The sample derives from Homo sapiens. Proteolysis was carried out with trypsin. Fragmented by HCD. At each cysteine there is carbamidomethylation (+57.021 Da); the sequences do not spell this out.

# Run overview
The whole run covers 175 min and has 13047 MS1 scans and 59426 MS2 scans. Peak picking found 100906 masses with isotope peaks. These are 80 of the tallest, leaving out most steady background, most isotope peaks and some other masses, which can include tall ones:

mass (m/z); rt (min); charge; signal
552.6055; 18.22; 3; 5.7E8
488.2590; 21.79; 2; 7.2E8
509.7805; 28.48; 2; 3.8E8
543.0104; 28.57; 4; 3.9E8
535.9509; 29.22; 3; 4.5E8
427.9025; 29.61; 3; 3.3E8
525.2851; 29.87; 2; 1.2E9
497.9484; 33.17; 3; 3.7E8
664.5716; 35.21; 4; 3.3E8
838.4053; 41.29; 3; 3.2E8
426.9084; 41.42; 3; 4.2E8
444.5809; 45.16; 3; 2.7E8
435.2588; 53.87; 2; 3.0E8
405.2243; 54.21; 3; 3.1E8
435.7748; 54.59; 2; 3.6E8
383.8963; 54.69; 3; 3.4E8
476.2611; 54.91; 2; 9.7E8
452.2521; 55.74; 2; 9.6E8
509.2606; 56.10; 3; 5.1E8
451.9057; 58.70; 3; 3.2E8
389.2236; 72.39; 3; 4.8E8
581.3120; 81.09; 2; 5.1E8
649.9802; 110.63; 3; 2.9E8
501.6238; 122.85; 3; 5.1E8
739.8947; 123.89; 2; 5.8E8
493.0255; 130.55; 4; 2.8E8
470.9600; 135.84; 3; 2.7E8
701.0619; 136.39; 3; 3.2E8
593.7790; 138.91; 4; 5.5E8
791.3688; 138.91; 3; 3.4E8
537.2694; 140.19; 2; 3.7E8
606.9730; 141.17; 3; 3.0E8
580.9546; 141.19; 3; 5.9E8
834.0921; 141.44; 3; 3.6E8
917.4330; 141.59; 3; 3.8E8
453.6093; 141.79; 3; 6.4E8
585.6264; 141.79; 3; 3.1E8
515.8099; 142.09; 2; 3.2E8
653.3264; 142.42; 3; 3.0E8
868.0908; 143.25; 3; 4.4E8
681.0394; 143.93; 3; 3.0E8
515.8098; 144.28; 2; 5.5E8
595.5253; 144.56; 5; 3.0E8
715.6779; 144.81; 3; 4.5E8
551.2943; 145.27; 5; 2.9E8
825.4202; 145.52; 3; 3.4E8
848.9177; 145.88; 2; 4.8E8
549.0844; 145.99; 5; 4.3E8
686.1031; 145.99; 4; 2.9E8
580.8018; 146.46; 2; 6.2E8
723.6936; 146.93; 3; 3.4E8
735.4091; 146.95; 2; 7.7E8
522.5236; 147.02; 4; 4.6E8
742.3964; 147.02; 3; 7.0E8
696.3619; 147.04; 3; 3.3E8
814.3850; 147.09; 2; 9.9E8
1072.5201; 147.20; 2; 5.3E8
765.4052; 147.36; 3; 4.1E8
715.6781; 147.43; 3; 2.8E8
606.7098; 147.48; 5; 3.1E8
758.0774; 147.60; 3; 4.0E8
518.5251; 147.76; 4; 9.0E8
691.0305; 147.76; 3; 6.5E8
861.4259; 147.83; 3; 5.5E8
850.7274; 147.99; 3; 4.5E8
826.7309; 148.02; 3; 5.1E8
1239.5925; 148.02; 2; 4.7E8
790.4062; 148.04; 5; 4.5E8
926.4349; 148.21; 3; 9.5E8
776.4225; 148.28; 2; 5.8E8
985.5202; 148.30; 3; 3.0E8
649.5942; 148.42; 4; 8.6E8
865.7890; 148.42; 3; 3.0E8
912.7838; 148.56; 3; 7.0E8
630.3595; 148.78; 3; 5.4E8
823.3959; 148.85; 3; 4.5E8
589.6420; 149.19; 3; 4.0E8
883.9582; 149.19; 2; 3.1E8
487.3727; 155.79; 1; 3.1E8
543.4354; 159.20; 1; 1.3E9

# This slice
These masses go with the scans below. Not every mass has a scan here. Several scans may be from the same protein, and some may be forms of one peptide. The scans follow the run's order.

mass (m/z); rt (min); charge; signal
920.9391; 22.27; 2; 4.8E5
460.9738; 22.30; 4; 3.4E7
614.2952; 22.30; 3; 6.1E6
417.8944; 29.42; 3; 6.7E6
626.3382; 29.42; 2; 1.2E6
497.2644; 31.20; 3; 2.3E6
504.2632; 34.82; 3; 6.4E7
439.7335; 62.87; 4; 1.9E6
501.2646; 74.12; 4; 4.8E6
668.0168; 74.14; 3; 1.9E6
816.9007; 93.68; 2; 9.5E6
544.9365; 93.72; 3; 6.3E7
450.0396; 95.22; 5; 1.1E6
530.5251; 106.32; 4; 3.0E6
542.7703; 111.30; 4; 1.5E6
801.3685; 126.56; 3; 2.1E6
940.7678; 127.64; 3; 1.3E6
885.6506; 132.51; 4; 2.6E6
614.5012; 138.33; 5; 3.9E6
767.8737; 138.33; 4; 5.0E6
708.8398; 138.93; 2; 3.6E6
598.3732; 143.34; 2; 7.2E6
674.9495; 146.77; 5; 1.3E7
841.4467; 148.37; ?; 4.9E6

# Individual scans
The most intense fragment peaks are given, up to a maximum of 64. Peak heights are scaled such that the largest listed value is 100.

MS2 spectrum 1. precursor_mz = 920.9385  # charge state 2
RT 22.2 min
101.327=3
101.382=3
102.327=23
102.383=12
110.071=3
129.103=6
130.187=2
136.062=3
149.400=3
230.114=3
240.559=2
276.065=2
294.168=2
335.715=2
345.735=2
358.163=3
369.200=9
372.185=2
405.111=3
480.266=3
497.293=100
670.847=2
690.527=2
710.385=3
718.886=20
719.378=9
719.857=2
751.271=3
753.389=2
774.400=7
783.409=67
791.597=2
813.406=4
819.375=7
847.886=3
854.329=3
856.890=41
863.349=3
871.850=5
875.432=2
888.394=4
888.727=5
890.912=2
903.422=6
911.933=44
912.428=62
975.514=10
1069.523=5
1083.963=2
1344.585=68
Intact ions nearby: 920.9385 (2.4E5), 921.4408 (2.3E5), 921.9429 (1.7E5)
Proposed peptide: CDEPILSNRSGDHRGK 90%
Explained peaks: 497.293 y4, 1344.585 b12, 783.409 y14++, 912.428 prec-NH3++, 911.933 prec-H2O++, 718.886 y13++, 819.375 b14++, 774.400 y14-H2O++, 129.103 y1-H2O, 405.111 b3, 847.886 b15++, 110.071 imm. H, 480.266 y4-NH3, 294.168 internal HR, 276.065 b2

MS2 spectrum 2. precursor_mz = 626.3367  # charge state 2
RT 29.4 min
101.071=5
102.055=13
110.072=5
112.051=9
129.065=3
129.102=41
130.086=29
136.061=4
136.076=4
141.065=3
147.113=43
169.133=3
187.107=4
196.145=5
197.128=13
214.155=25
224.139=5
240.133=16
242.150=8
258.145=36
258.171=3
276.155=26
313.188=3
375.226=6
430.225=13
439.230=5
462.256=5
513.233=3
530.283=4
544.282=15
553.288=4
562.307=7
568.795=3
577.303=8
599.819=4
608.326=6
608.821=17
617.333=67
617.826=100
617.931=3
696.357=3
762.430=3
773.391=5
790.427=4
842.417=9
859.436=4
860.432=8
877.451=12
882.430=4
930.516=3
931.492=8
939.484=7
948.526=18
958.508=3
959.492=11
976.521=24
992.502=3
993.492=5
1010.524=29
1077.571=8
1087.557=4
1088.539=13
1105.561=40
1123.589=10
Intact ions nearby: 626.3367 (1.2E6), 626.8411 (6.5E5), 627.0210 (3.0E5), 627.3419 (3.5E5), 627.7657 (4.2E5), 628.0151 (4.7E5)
Proposed peptide: QLASRYASVEK 99%
Explained peaks: 617.826 prec-NH3++, 617.333 prec-H2O++, 147.113 y1, 129.102 y1-H2O, 1105.561 b10, 258.145 y2-H2O, 130.086 y1-NH3, 1010.524 y9, 276.155 y2, 214.155 a2, 976.521 b9, 948.526 a9, 544.282 b10-H2O++, 102.055 imm. E, 430.225 b8-H2O++, 1088.539 b10-NH3, 877.451 b8, 959.492 b9-NH3, 860.432 b8-NH3, 1077.571 a10, 242.150 b2, 562.307 y10++, 939.484 y8, 375.226 y3, 224.139 b2-H2O, 462.256 y4, 101.071 a1, 439.230 b8++, 773.391 b7-NH3, 993.492 y9-NH3, 790.427 b7, 859.436 b8-H2O, 1087.557 b10-H2O, 187.107 internal SV, 553.288 b10++, 136.076 imm. Y, 762.430 a7, 313.188 b3, 992.502 y9-H2O, 696.357 y6, 958.508 b9-H2O

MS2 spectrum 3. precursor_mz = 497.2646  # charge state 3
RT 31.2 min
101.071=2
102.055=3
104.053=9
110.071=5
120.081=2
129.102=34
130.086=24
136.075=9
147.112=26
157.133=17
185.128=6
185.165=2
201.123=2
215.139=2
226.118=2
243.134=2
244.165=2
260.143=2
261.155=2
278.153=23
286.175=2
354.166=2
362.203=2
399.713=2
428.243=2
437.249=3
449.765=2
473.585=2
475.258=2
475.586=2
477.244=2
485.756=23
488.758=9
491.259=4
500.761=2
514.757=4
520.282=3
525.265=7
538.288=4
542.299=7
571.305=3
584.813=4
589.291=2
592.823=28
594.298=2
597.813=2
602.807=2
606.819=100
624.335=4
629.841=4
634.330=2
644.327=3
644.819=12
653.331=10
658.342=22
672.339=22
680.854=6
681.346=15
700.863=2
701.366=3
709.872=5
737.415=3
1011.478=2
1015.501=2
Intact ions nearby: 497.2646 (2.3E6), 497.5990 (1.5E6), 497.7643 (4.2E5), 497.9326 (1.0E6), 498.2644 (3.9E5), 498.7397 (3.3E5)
Proposed peptide: ALTERQRDLEMK 99%
Explained peaks: 606.819 b10++, 129.102 y1-H2O, 147.112 y1, 130.086 y1-NH3, 485.756 b8++, 278.153 y2, 672.339 b11++, 157.133 a2, 644.819 y10-NH3++, 653.331 y10++, 104.053 imm. M, 542.299 b9++, 185.128 b2, 709.872 y11++, 538.288 y8++, 491.259 prec-H2O+++, 701.366 y11-NH3++, 520.282 y4, 102.055 imm. E, 644.327 y10-H2O++, 215.139 internal LT, 428.243 b7++, 473.585 y11+++, 597.813 b10-H2O++, 260.143 y2-H2O, 594.298 y9-NH3++, 101.071 imm. Q, 700.863 y11-H2O++, 602.807 y9++, 243.134 internal LE, 477.244 b8-NH3++, 286.175 b3
Likely also present: QELVYTNK, charge 2, m/z 497.76; its peaks: 261.155 y2, 362.203 y3, 525.265 y4, 624.335 y5, 737.415 y6

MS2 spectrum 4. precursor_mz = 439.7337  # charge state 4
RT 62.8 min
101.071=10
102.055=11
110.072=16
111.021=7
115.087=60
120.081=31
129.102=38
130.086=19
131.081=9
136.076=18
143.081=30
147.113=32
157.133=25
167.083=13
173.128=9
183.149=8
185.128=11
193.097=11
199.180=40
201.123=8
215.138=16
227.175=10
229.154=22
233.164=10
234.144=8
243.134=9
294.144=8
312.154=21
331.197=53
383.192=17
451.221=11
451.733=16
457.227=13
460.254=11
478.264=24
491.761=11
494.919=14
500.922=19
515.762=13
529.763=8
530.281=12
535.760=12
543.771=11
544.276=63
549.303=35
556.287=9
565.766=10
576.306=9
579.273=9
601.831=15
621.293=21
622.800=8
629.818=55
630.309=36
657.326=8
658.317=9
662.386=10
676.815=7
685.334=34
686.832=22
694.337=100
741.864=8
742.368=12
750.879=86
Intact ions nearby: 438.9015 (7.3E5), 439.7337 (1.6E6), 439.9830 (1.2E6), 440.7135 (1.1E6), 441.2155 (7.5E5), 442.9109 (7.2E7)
Proposed peptide: AALLEFEERERQHK 99%
Explained peaks: 694.337 y10++, 750.879 y11++, 115.087 a2, 629.818 y9++, 199.180 internal LL-CO, 129.102 y1-H2O, 685.334 y10-H2O++, 147.113 y1, 120.081 imm. F, 143.081 b2, 157.133 internal AL-CO, 130.086 y1-NH3, 500.922 y11+++, 110.072 imm. H, 215.138 internal LE-CO, 530.281 b9++, 742.368 y11-NH3++, 491.761 y7++, 102.055 imm. E, 185.128 internal AL, 227.175 internal LL, 101.071 imm. Q, 243.134 internal LE, 556.287 y8++

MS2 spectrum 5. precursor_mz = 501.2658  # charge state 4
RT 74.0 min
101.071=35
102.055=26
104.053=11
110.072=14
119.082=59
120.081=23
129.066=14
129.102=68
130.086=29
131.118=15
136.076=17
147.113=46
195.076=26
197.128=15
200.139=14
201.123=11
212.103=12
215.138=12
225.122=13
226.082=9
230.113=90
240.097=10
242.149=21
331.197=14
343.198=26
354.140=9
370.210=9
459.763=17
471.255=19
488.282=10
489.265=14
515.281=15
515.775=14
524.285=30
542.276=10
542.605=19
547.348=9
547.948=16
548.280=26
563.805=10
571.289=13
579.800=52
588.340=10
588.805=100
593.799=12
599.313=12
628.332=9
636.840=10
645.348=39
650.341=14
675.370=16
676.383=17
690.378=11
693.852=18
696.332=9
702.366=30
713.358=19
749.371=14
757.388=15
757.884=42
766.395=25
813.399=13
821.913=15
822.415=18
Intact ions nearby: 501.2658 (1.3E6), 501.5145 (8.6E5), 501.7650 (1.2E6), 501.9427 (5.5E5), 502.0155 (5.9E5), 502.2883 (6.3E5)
Proposed peptide: TQLQQNIEENKERMLK 99%
Explained peaks: 588.805 y9++, 230.113 b2, 129.102 y1-H2O, 579.800 y9-H2O++, 147.113 y1, 757.884 y12-NH3++, 645.348 y10++, 101.071 imm. Q, 702.366 y11++, 524.285 y8++, 130.086 y1-NH3, 343.198 b3, 102.055 imm. E, 766.395 y12++, 242.149 internal QL, 471.255 b4, 713.358 b6, 822.415 y13-NH3++ iso1, 693.852 y11-NH3++, 676.383 y5, 459.763 y7++, 515.281 y8-H2O++, 821.913 y13-NH3++, 757.388 y12-H2O++, 515.775 y8-NH3++, 599.313 b5, 212.103 b2-H2O, 104.053 imm. M, 636.840 y10-NH3++, 370.210 internal QLQ, 696.332 b6-NH3

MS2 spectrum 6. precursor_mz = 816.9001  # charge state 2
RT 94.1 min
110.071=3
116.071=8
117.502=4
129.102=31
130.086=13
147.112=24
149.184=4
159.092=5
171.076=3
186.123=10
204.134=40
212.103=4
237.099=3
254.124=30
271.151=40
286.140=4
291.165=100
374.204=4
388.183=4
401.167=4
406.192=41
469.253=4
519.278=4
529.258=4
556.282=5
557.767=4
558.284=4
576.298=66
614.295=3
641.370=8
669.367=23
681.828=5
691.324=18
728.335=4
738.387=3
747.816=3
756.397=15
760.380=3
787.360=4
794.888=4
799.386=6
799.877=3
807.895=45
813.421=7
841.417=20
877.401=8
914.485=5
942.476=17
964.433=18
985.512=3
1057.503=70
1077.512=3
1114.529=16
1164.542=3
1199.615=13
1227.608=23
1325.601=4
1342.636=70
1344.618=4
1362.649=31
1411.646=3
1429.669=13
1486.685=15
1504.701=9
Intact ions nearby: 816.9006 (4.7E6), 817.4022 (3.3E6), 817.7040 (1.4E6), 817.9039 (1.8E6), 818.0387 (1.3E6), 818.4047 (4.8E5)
Proposed peptide: NRPTSISWDGLDSGK 99%
Explained peaks: 291.165 y3, 1342.636 b12, 1057.503 b9, 576.298 y6, 807.895 prec-H2O++, 406.192 y4, 271.151 b2, 204.134 y2, 129.102 y1-H2O, 1362.649 y13, 254.124 b2-NH3, 147.112 y1, 1227.608 b11, 669.367 b6, 691.324 y7, 964.433 y9, 942.476 b8, 1114.529 b10, 1486.685 b14, 756.397 b7, 130.086 y1-NH3, 1199.615 a11, 1429.669 b13, 186.123 y2-H2O, 641.370 a6, 877.401 y8, 556.282 b5, 681.828 y13++, 914.485 a8, 159.092 imm. W, 469.253 b4, 388.183 y4-H2O, 519.278 y5, 557.767 b10++, 529.258 b9++, 558.284 y6-H2O, 286.140 internal PTS, 401.167 internal DGLD, 1325.601 b12-NH3, 1164.542 y11, 1077.512 y10, 1411.646 b13-H2O, 738.387 b7-H2O

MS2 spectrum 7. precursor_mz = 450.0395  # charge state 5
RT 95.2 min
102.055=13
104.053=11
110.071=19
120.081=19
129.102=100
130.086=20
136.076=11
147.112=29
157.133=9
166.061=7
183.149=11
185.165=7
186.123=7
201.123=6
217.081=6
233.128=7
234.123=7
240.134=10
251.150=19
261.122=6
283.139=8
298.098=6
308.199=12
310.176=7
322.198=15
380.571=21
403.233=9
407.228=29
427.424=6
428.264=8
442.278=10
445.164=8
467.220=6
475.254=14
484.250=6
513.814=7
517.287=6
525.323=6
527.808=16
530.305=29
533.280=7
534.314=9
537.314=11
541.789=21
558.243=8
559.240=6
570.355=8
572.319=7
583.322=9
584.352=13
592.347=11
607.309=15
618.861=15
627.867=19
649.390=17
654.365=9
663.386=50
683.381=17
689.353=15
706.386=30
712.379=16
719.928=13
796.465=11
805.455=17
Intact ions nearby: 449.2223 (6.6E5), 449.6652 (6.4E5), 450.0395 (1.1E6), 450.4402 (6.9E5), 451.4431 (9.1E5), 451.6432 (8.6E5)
Proposed peptide: LHSEVEKPLMNFRENFKK 90%
Explained peaks: 129.102 y1-H2O, 147.112 y1, 541.789 y8++, 130.086 y1-NH3, 110.071 imm. H, 120.081 imm. F, 251.150 b2, 712.379 y11++, 607.309 y9++, 475.254 y11+++, 102.055 imm. E, 104.053 imm. M, 533.280 y8-NH3++, 427.424 y17^5, 467.220 b4, 517.287 b9++

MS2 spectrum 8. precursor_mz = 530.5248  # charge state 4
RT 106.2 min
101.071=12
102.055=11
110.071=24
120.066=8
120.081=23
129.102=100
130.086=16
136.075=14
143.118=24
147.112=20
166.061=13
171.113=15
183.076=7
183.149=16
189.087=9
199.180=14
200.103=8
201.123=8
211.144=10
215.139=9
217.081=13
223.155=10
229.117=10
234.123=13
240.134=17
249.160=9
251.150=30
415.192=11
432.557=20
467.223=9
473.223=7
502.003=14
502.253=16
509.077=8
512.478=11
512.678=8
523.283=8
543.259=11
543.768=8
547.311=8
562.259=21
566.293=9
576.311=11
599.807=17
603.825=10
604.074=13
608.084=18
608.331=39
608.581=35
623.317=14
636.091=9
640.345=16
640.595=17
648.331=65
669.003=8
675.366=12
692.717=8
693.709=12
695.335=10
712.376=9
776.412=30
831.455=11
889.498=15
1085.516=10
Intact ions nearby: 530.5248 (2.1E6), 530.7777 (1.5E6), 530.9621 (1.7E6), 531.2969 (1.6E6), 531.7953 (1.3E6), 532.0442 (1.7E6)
Proposed peptide: LHSEVEKPLMNFRENFK via the M+1 peak 99%
Explained peaks: 129.102 y1-H2O, 648.331 y10++, 251.150 b2, 110.071 imm. H, 120.081 imm. F, 147.112 y1, 432.557 y10+++, 599.807 y9++, 502.253 y16++++ iso1, 130.086 y1-NH3, 502.003 y16++++, 623.317 y15+++, 102.055 imm. E, 543.259 y8++, 695.335 b6, 223.155 a2, 1085.516 y8, 467.223 b4, 566.293 b5, 712.376 y11++, 669.003 y16+++

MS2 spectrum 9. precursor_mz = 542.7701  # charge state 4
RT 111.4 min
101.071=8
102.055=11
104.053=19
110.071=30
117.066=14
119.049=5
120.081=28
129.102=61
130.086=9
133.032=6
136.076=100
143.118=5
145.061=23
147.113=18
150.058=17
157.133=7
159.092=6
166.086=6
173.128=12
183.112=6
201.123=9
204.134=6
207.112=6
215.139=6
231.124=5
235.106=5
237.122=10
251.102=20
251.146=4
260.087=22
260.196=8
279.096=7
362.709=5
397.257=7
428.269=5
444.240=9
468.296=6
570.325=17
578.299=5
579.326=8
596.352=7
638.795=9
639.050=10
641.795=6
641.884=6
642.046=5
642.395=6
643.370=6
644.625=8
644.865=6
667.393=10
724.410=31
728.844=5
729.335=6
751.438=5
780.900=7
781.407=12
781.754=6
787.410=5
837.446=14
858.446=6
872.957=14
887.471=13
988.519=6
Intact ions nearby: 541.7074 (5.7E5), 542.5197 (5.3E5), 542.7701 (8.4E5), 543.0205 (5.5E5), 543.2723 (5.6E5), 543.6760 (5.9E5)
Proposed peptide: SGDYALERMGVTYGAQAHLK via the M+1 peak 99%
Explained peaks: 136.076 imm. Y, 129.102 y1-H2O, 724.410 y7, 110.071 imm. H, 145.061 b2, 260.087 b3, 251.102 internal DY-CO, 104.053 imm. M, 147.113 y1, 837.446 y15++, 117.066 a2, 872.957 y16++, 887.471 y8, 781.407 y14++ iso1, 173.128 internal VT-CO, 102.055 imm. E, 667.393 y6, 444.240 y8++, 130.086 y1-NH3, 201.123 internal VT, 101.071 imm. Q, 579.326 y5-NH3, 260.196 y2, 279.096 internal DY, 780.900 y14++, 596.352 y5, 397.257 y3, 468.296 y4, 183.112 internal VT-H2O, 988.519 y9, 207.112 internal YA-CO, 362.709 y7++, 235.106 internal YA

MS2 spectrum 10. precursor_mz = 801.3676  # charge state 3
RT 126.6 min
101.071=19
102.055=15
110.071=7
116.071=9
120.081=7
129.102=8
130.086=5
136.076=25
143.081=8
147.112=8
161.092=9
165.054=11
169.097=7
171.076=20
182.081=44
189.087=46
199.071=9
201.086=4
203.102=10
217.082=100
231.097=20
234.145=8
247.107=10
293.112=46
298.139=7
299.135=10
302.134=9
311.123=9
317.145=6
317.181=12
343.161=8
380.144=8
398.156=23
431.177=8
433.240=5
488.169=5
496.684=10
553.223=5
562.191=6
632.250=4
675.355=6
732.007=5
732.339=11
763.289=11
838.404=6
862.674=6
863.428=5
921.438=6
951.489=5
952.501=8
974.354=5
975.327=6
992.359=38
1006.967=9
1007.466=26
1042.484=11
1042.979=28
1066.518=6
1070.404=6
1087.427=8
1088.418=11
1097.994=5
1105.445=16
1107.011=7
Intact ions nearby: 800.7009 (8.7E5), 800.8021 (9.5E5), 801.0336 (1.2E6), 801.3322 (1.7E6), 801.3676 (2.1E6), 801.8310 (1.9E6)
Proposed peptide: STQAGDDLMRCVDLYNQAQSK via the M+2 peak 99%
Explained peaks: 189.087 b2, 1042.979 y18++ iso1, 1007.466 y17++ iso1, 136.076 imm. Y, 171.076 b2-H2O, 101.071 imm. Q, 1042.484 y18++, 299.135 b3-H2O, 1006.967 y17++, 161.092 a2, 952.501 y8 iso1, 129.102 y1-H2O, 234.145 y2, 147.112 y1, 838.404 y7, 317.145 b3, 1066.518 y9, 433.240 y4, 863.428 y14++, 1097.994 y19-NH3++, 951.489 y8, 130.086 y1-NH3

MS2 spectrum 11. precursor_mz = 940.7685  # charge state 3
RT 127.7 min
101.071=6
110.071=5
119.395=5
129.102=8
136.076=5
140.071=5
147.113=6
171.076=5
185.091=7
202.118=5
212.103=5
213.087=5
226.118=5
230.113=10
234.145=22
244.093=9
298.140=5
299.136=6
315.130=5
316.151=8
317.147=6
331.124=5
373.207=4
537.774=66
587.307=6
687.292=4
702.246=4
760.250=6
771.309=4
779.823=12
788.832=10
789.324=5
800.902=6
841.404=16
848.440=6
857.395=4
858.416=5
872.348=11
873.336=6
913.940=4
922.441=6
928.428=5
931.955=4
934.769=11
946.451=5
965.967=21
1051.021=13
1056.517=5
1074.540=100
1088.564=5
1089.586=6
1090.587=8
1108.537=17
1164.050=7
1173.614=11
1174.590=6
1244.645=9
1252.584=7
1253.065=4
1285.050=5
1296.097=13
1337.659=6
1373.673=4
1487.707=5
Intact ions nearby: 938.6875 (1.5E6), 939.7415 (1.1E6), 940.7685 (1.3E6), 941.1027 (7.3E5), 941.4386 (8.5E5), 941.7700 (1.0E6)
Proposed peptide: QTSCQDGLSQDLNEAVPETERLDSK 99%
Explained peaks: 1074.540 y9, 537.774 y9++, 234.145 y2, 965.967 y17++, 1108.537 y20++, 1051.021 y19++, 1296.097 y23++, 934.769 prec-H2O+++, 1173.614 y10, 872.348 b8-H2O, 230.113 b2, 1244.645 y11, 244.093 internal QD, 129.102 y1-H2O, 316.151 internal LDS, 1252.584 y22++, 1164.050 y21-NH3++, 587.307 y10++, 101.071 a1, 873.336 b8-NH3, 317.147 b3, 848.440 y7, 147.113 y1, 800.902 y14++, 922.441 y16++, 299.136 b3-H2O, 760.250 b7-NH3, 858.416 y15++, 298.140 internal LDS-H2O, 315.130 internal NEA, 213.087 b2-NH3, 1056.517 y9-H2O, 202.118 a2, 212.103 b2-H2O, 331.124 internal SQD, 1373.673 y12, 702.246 b6-H2O, 913.940 y16-NH3++

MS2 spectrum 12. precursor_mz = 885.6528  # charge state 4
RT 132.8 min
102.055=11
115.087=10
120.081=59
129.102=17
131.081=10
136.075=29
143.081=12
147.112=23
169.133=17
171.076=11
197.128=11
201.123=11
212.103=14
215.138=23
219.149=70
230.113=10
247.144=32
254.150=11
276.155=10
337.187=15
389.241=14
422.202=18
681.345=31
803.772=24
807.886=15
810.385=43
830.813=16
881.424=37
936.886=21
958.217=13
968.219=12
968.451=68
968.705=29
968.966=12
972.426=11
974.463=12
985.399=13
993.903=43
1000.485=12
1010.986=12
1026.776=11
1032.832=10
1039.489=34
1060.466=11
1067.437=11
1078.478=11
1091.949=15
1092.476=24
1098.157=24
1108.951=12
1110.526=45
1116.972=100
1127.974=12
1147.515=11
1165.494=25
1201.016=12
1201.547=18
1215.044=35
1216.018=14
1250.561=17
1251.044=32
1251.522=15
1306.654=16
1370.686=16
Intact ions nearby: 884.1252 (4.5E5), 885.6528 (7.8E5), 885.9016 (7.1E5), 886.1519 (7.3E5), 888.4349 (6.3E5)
Proposed peptide: VFNTYSNEDYDRRNDEVDPVAASAEYELEK via the M+1 peak 90%
Explained peaks: 1116.972 b18++, 219.149 a2, 968.451 y8, 120.081 imm. F, 1110.526 y10, 810.385 y6, 881.424 y7, 1215.044 b20++, 1039.489 y9, 247.144 b2, 681.345 y5, 136.075 imm. Y, 1165.494 b19++, 1098.157 y28+++, 147.112 y1, 936.886 b15-NH3++, 1250.561 b21++, 169.133 internal PV-CO, 129.102 y1-H2O, 1306.654 y12, 212.103 internal AAS-H2O, 389.241 y3, 143.081 internal AA, 102.055 imm. E, 197.128 internal PV, 230.113 internal AAS, 115.087 internal AA-CO, 276.155 y2

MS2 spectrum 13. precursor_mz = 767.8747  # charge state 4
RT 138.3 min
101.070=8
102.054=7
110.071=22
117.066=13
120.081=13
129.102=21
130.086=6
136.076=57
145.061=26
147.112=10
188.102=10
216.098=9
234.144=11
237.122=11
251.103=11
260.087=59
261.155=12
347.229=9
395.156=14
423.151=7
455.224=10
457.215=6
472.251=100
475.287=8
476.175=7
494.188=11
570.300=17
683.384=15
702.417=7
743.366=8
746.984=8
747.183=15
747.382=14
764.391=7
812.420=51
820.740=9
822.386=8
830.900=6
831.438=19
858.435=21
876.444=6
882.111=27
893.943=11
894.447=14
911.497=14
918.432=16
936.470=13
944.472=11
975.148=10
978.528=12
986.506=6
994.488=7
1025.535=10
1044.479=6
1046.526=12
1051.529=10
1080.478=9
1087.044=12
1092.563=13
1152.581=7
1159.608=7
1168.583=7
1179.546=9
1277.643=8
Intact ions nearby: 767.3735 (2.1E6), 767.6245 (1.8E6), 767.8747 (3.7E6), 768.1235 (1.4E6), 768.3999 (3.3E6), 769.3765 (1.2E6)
Proposed peptide: SGDYALERMGVTYGAQAHLKSPFDPNNK via the M+2 peak 99%
Explained peaks: 472.251 y4, 260.087 b3, 136.076 imm. Y, 812.420 y15++, 882.111 y24+++, 145.061 b2, 110.071 imm. H, 858.435 y23+++, 129.102 y1-H2O, 918.432 y8, 395.156 a4, 894.447 y16++ iso1, 936.470 y25+++, 117.066 a2, 120.081 imm. F, 1046.526 y9, 261.155 y2, 494.188 b5, 893.943 y16++, 944.472 y17++, 147.112 y1, 455.224 y4-NH3, 188.102 y3++, 820.740 y22+++, 1080.478 b10, 1179.546 b11, 101.070 imm. Q, 1159.608 y10, 476.175 b5-H2O, 102.054 imm. E, 423.151 b4, 130.086 y1-NH3

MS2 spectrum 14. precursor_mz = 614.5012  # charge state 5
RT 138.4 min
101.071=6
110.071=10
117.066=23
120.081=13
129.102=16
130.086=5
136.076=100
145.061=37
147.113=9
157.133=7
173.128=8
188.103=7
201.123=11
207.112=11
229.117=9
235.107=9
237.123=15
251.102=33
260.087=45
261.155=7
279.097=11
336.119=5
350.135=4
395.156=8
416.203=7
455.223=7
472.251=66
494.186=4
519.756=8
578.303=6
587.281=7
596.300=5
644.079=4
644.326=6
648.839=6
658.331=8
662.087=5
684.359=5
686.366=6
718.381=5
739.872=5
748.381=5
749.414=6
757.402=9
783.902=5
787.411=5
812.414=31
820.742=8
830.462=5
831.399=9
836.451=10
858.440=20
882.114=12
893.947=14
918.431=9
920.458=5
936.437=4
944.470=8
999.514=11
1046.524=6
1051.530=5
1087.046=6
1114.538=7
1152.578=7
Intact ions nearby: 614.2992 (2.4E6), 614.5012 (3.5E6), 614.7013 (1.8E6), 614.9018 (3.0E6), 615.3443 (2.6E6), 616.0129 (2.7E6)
Proposed peptide: SGDYALERMGVTYGAQAHLKSPFDPNNK via the M+2 peak 99%
Explained peaks: 136.076 imm. Y, 472.251 y4, 260.087 b3, 145.061 b2, 251.102 internal DY-CO, 812.414 y15++, 117.066 a2, 858.440 y23+++, 129.102 y1-H2O, 893.947 y16++, 120.081 imm. F, 882.114 y24+++, 207.112 internal YA-CO, 201.123 internal VT, 279.097 internal DY, 110.071 imm. H, 831.399 y7, 147.113 y1, 235.107 internal YA, 918.431 y8, 173.128 internal VT-CO, 944.470 y17++, 820.742 y22+++, 587.281 y5, 188.103 y3++, 416.203 y7++, 455.223 y4-NH3, 261.155 y2, 101.071 imm. Q, 1046.524 y9, 648.839 y11++, 596.300 y16+++, 130.086 y1-NH3, 739.872 y13-NH3++, 684.359 y12++, 783.902 y14++, 336.119 internal GDY, 748.381 y13++, 350.135 internal DYA, 494.186 b5

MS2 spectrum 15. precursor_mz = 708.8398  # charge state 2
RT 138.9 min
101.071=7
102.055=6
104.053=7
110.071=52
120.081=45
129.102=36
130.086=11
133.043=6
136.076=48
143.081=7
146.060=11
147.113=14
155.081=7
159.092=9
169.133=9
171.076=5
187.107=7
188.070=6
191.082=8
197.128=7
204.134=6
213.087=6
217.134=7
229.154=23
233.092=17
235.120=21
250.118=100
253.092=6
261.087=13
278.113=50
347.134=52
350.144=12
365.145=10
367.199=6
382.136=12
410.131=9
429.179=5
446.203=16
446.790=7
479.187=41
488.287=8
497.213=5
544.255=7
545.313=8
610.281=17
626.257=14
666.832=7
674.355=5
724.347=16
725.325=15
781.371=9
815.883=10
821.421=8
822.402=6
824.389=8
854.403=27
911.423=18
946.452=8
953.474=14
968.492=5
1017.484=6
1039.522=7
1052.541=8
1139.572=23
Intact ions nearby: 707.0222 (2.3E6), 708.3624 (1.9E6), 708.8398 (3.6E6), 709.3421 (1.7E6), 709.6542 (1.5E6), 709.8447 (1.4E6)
Proposed peptide: NYSVVFPHDEPL 99%
Explained peaks: 250.118 a2, 110.071 imm. H, 347.134 b3-H2O, 278.113 b2, 136.076 imm. Y, 120.081 imm. F, 479.187 internal PHDE, 854.403 y7, 1139.572 y10, 229.154 y2, 235.120 internal PH, 610.281 y5, 446.203 b4-H2O, 953.474 y8, 261.087 b2-NH3, 382.136 internal HDE, 350.144 internal PHD, 365.145 b3, 1052.541 y9, 187.107 internal SV, 253.092 internal HD, 102.055 imm. E, 497.213 internal FPHD

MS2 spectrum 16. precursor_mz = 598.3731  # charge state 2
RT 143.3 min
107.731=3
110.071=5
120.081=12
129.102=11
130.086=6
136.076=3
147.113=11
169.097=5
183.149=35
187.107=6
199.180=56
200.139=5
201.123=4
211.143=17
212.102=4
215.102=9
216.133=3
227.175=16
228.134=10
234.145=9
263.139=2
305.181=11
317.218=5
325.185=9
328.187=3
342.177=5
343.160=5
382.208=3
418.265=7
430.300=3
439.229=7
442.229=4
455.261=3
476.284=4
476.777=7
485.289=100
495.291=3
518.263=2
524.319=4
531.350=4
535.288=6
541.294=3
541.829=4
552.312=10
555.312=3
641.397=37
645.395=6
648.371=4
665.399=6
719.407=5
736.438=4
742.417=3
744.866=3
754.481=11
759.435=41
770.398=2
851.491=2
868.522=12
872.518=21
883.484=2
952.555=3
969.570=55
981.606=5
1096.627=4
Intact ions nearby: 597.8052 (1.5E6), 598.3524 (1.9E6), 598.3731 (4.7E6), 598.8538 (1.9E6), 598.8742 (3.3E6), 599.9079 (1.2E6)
Proposed peptide: ILPLNNLLASK 99%
Explained peaks: 485.289 y9++, 199.180 a2, 969.570 y9, 759.435 y7, 183.149 internal LP-CO, 872.518 y8, 211.143 internal LP, 227.175 b2, 129.102 y1-H2O, 305.181 y3, 147.113 y1, 228.134 internal LN, 552.312 internal PLNNL, 325.185 internal PLN, 234.145 y2, 418.265 y4, 439.229 internal PLNN, 476.777 y9-NH3++, 645.395 y6, 130.086 y1-NH3, 665.399 b6, 342.177 internal LNN, 200.139 internal LN-CO, 648.371 b6-NH3, 541.829 y10++, 531.350 y5, 476.284 y9-H2O++, 455.261 internal LNNL, 216.133 y2-H2O

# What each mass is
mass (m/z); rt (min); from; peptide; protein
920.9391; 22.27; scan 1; CDEPILSNRSGDHRGK; PEBP1
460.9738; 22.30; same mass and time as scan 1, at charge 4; CDEPILSNRSGDHRGK; PEBP1
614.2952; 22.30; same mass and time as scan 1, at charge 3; CDEPILSNRSGDHRGK; PEBP1
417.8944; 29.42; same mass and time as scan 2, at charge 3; QLASRYASVEK; GAS7
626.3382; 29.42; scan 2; QLASRYASVEK; GAS7
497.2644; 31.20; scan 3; ALTERQRDLEMK; GAS7
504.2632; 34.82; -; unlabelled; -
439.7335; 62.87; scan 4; AALLEFEERERQHK; RBM33
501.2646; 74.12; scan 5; TQLQQNIEENKERMLK; PPP1R9A
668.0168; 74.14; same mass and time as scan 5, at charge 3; TQLQQNIEENKERMLK; PPP1R9A
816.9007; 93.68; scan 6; NRPTSISWDGLDSGK; PEBP1
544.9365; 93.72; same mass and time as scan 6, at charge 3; NRPTSISWDGLDSGK; PEBP1
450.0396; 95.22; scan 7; LHSEVEKPLMNFRENFKK; GAS7
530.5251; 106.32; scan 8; LHSEVEKPLMNFRENFK via the M+1 peak; GAS7
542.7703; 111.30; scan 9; SGDYALERMGVTYGAQAHLK via the M+1 peak; SARDH
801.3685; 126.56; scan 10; STQAGDDLMRCVDLYNQAQSK via the M+2 peak; GAS7
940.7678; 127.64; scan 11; QTSCQDGLSQDLNEAVPETERLDSK; PPP1R9A
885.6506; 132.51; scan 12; VFNTYSNEDYDRRNDEVDPVAASAEYELEK via the M+1 peak; PPP1R9A
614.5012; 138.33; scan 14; SGDYALERMGVTYGAQAHLKSPFDPNNK via the M+2 peak; SARDH
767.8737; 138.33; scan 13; SGDYALERMGVTYGAQAHLKSPFDPNNK via the M+2 peak; SARDH
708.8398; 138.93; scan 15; NYSVVFPHDEPL; SARDH
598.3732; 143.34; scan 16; ILPLNNLLASK; GABRA3
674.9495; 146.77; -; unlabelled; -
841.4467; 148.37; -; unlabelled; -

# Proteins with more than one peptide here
- Scans 1 and 6: 2 peptides of Phosphatidylethanolamine-binding protein 1 (PEBP1, P30086). These scans cover residues 48-62 and 133-148 of its 187 residues.
- Scans 2, 3, 7, 8 and 10: 5 peptides of Growth arrest-specific protein 7 (GAS7, O60861). These scans cover residues 296-313, 328-338, 342-353 and 376-396 of its 476 residues.
- Scans 5, 11 and 12: 3 peptides of Neurabin-1 (PPP1R9A, Q9ULJ8). These scans cover residues 466-495, 716-731 and 857-881 of its 1098 residues.
- Scans 9, 13, 14 and 15: 3 peptides of Sarcosine dehydrogenase, mitochondrial (SARDH, Q9UL12). These scans cover residues 467-478 and 885-912 of its 918 residues.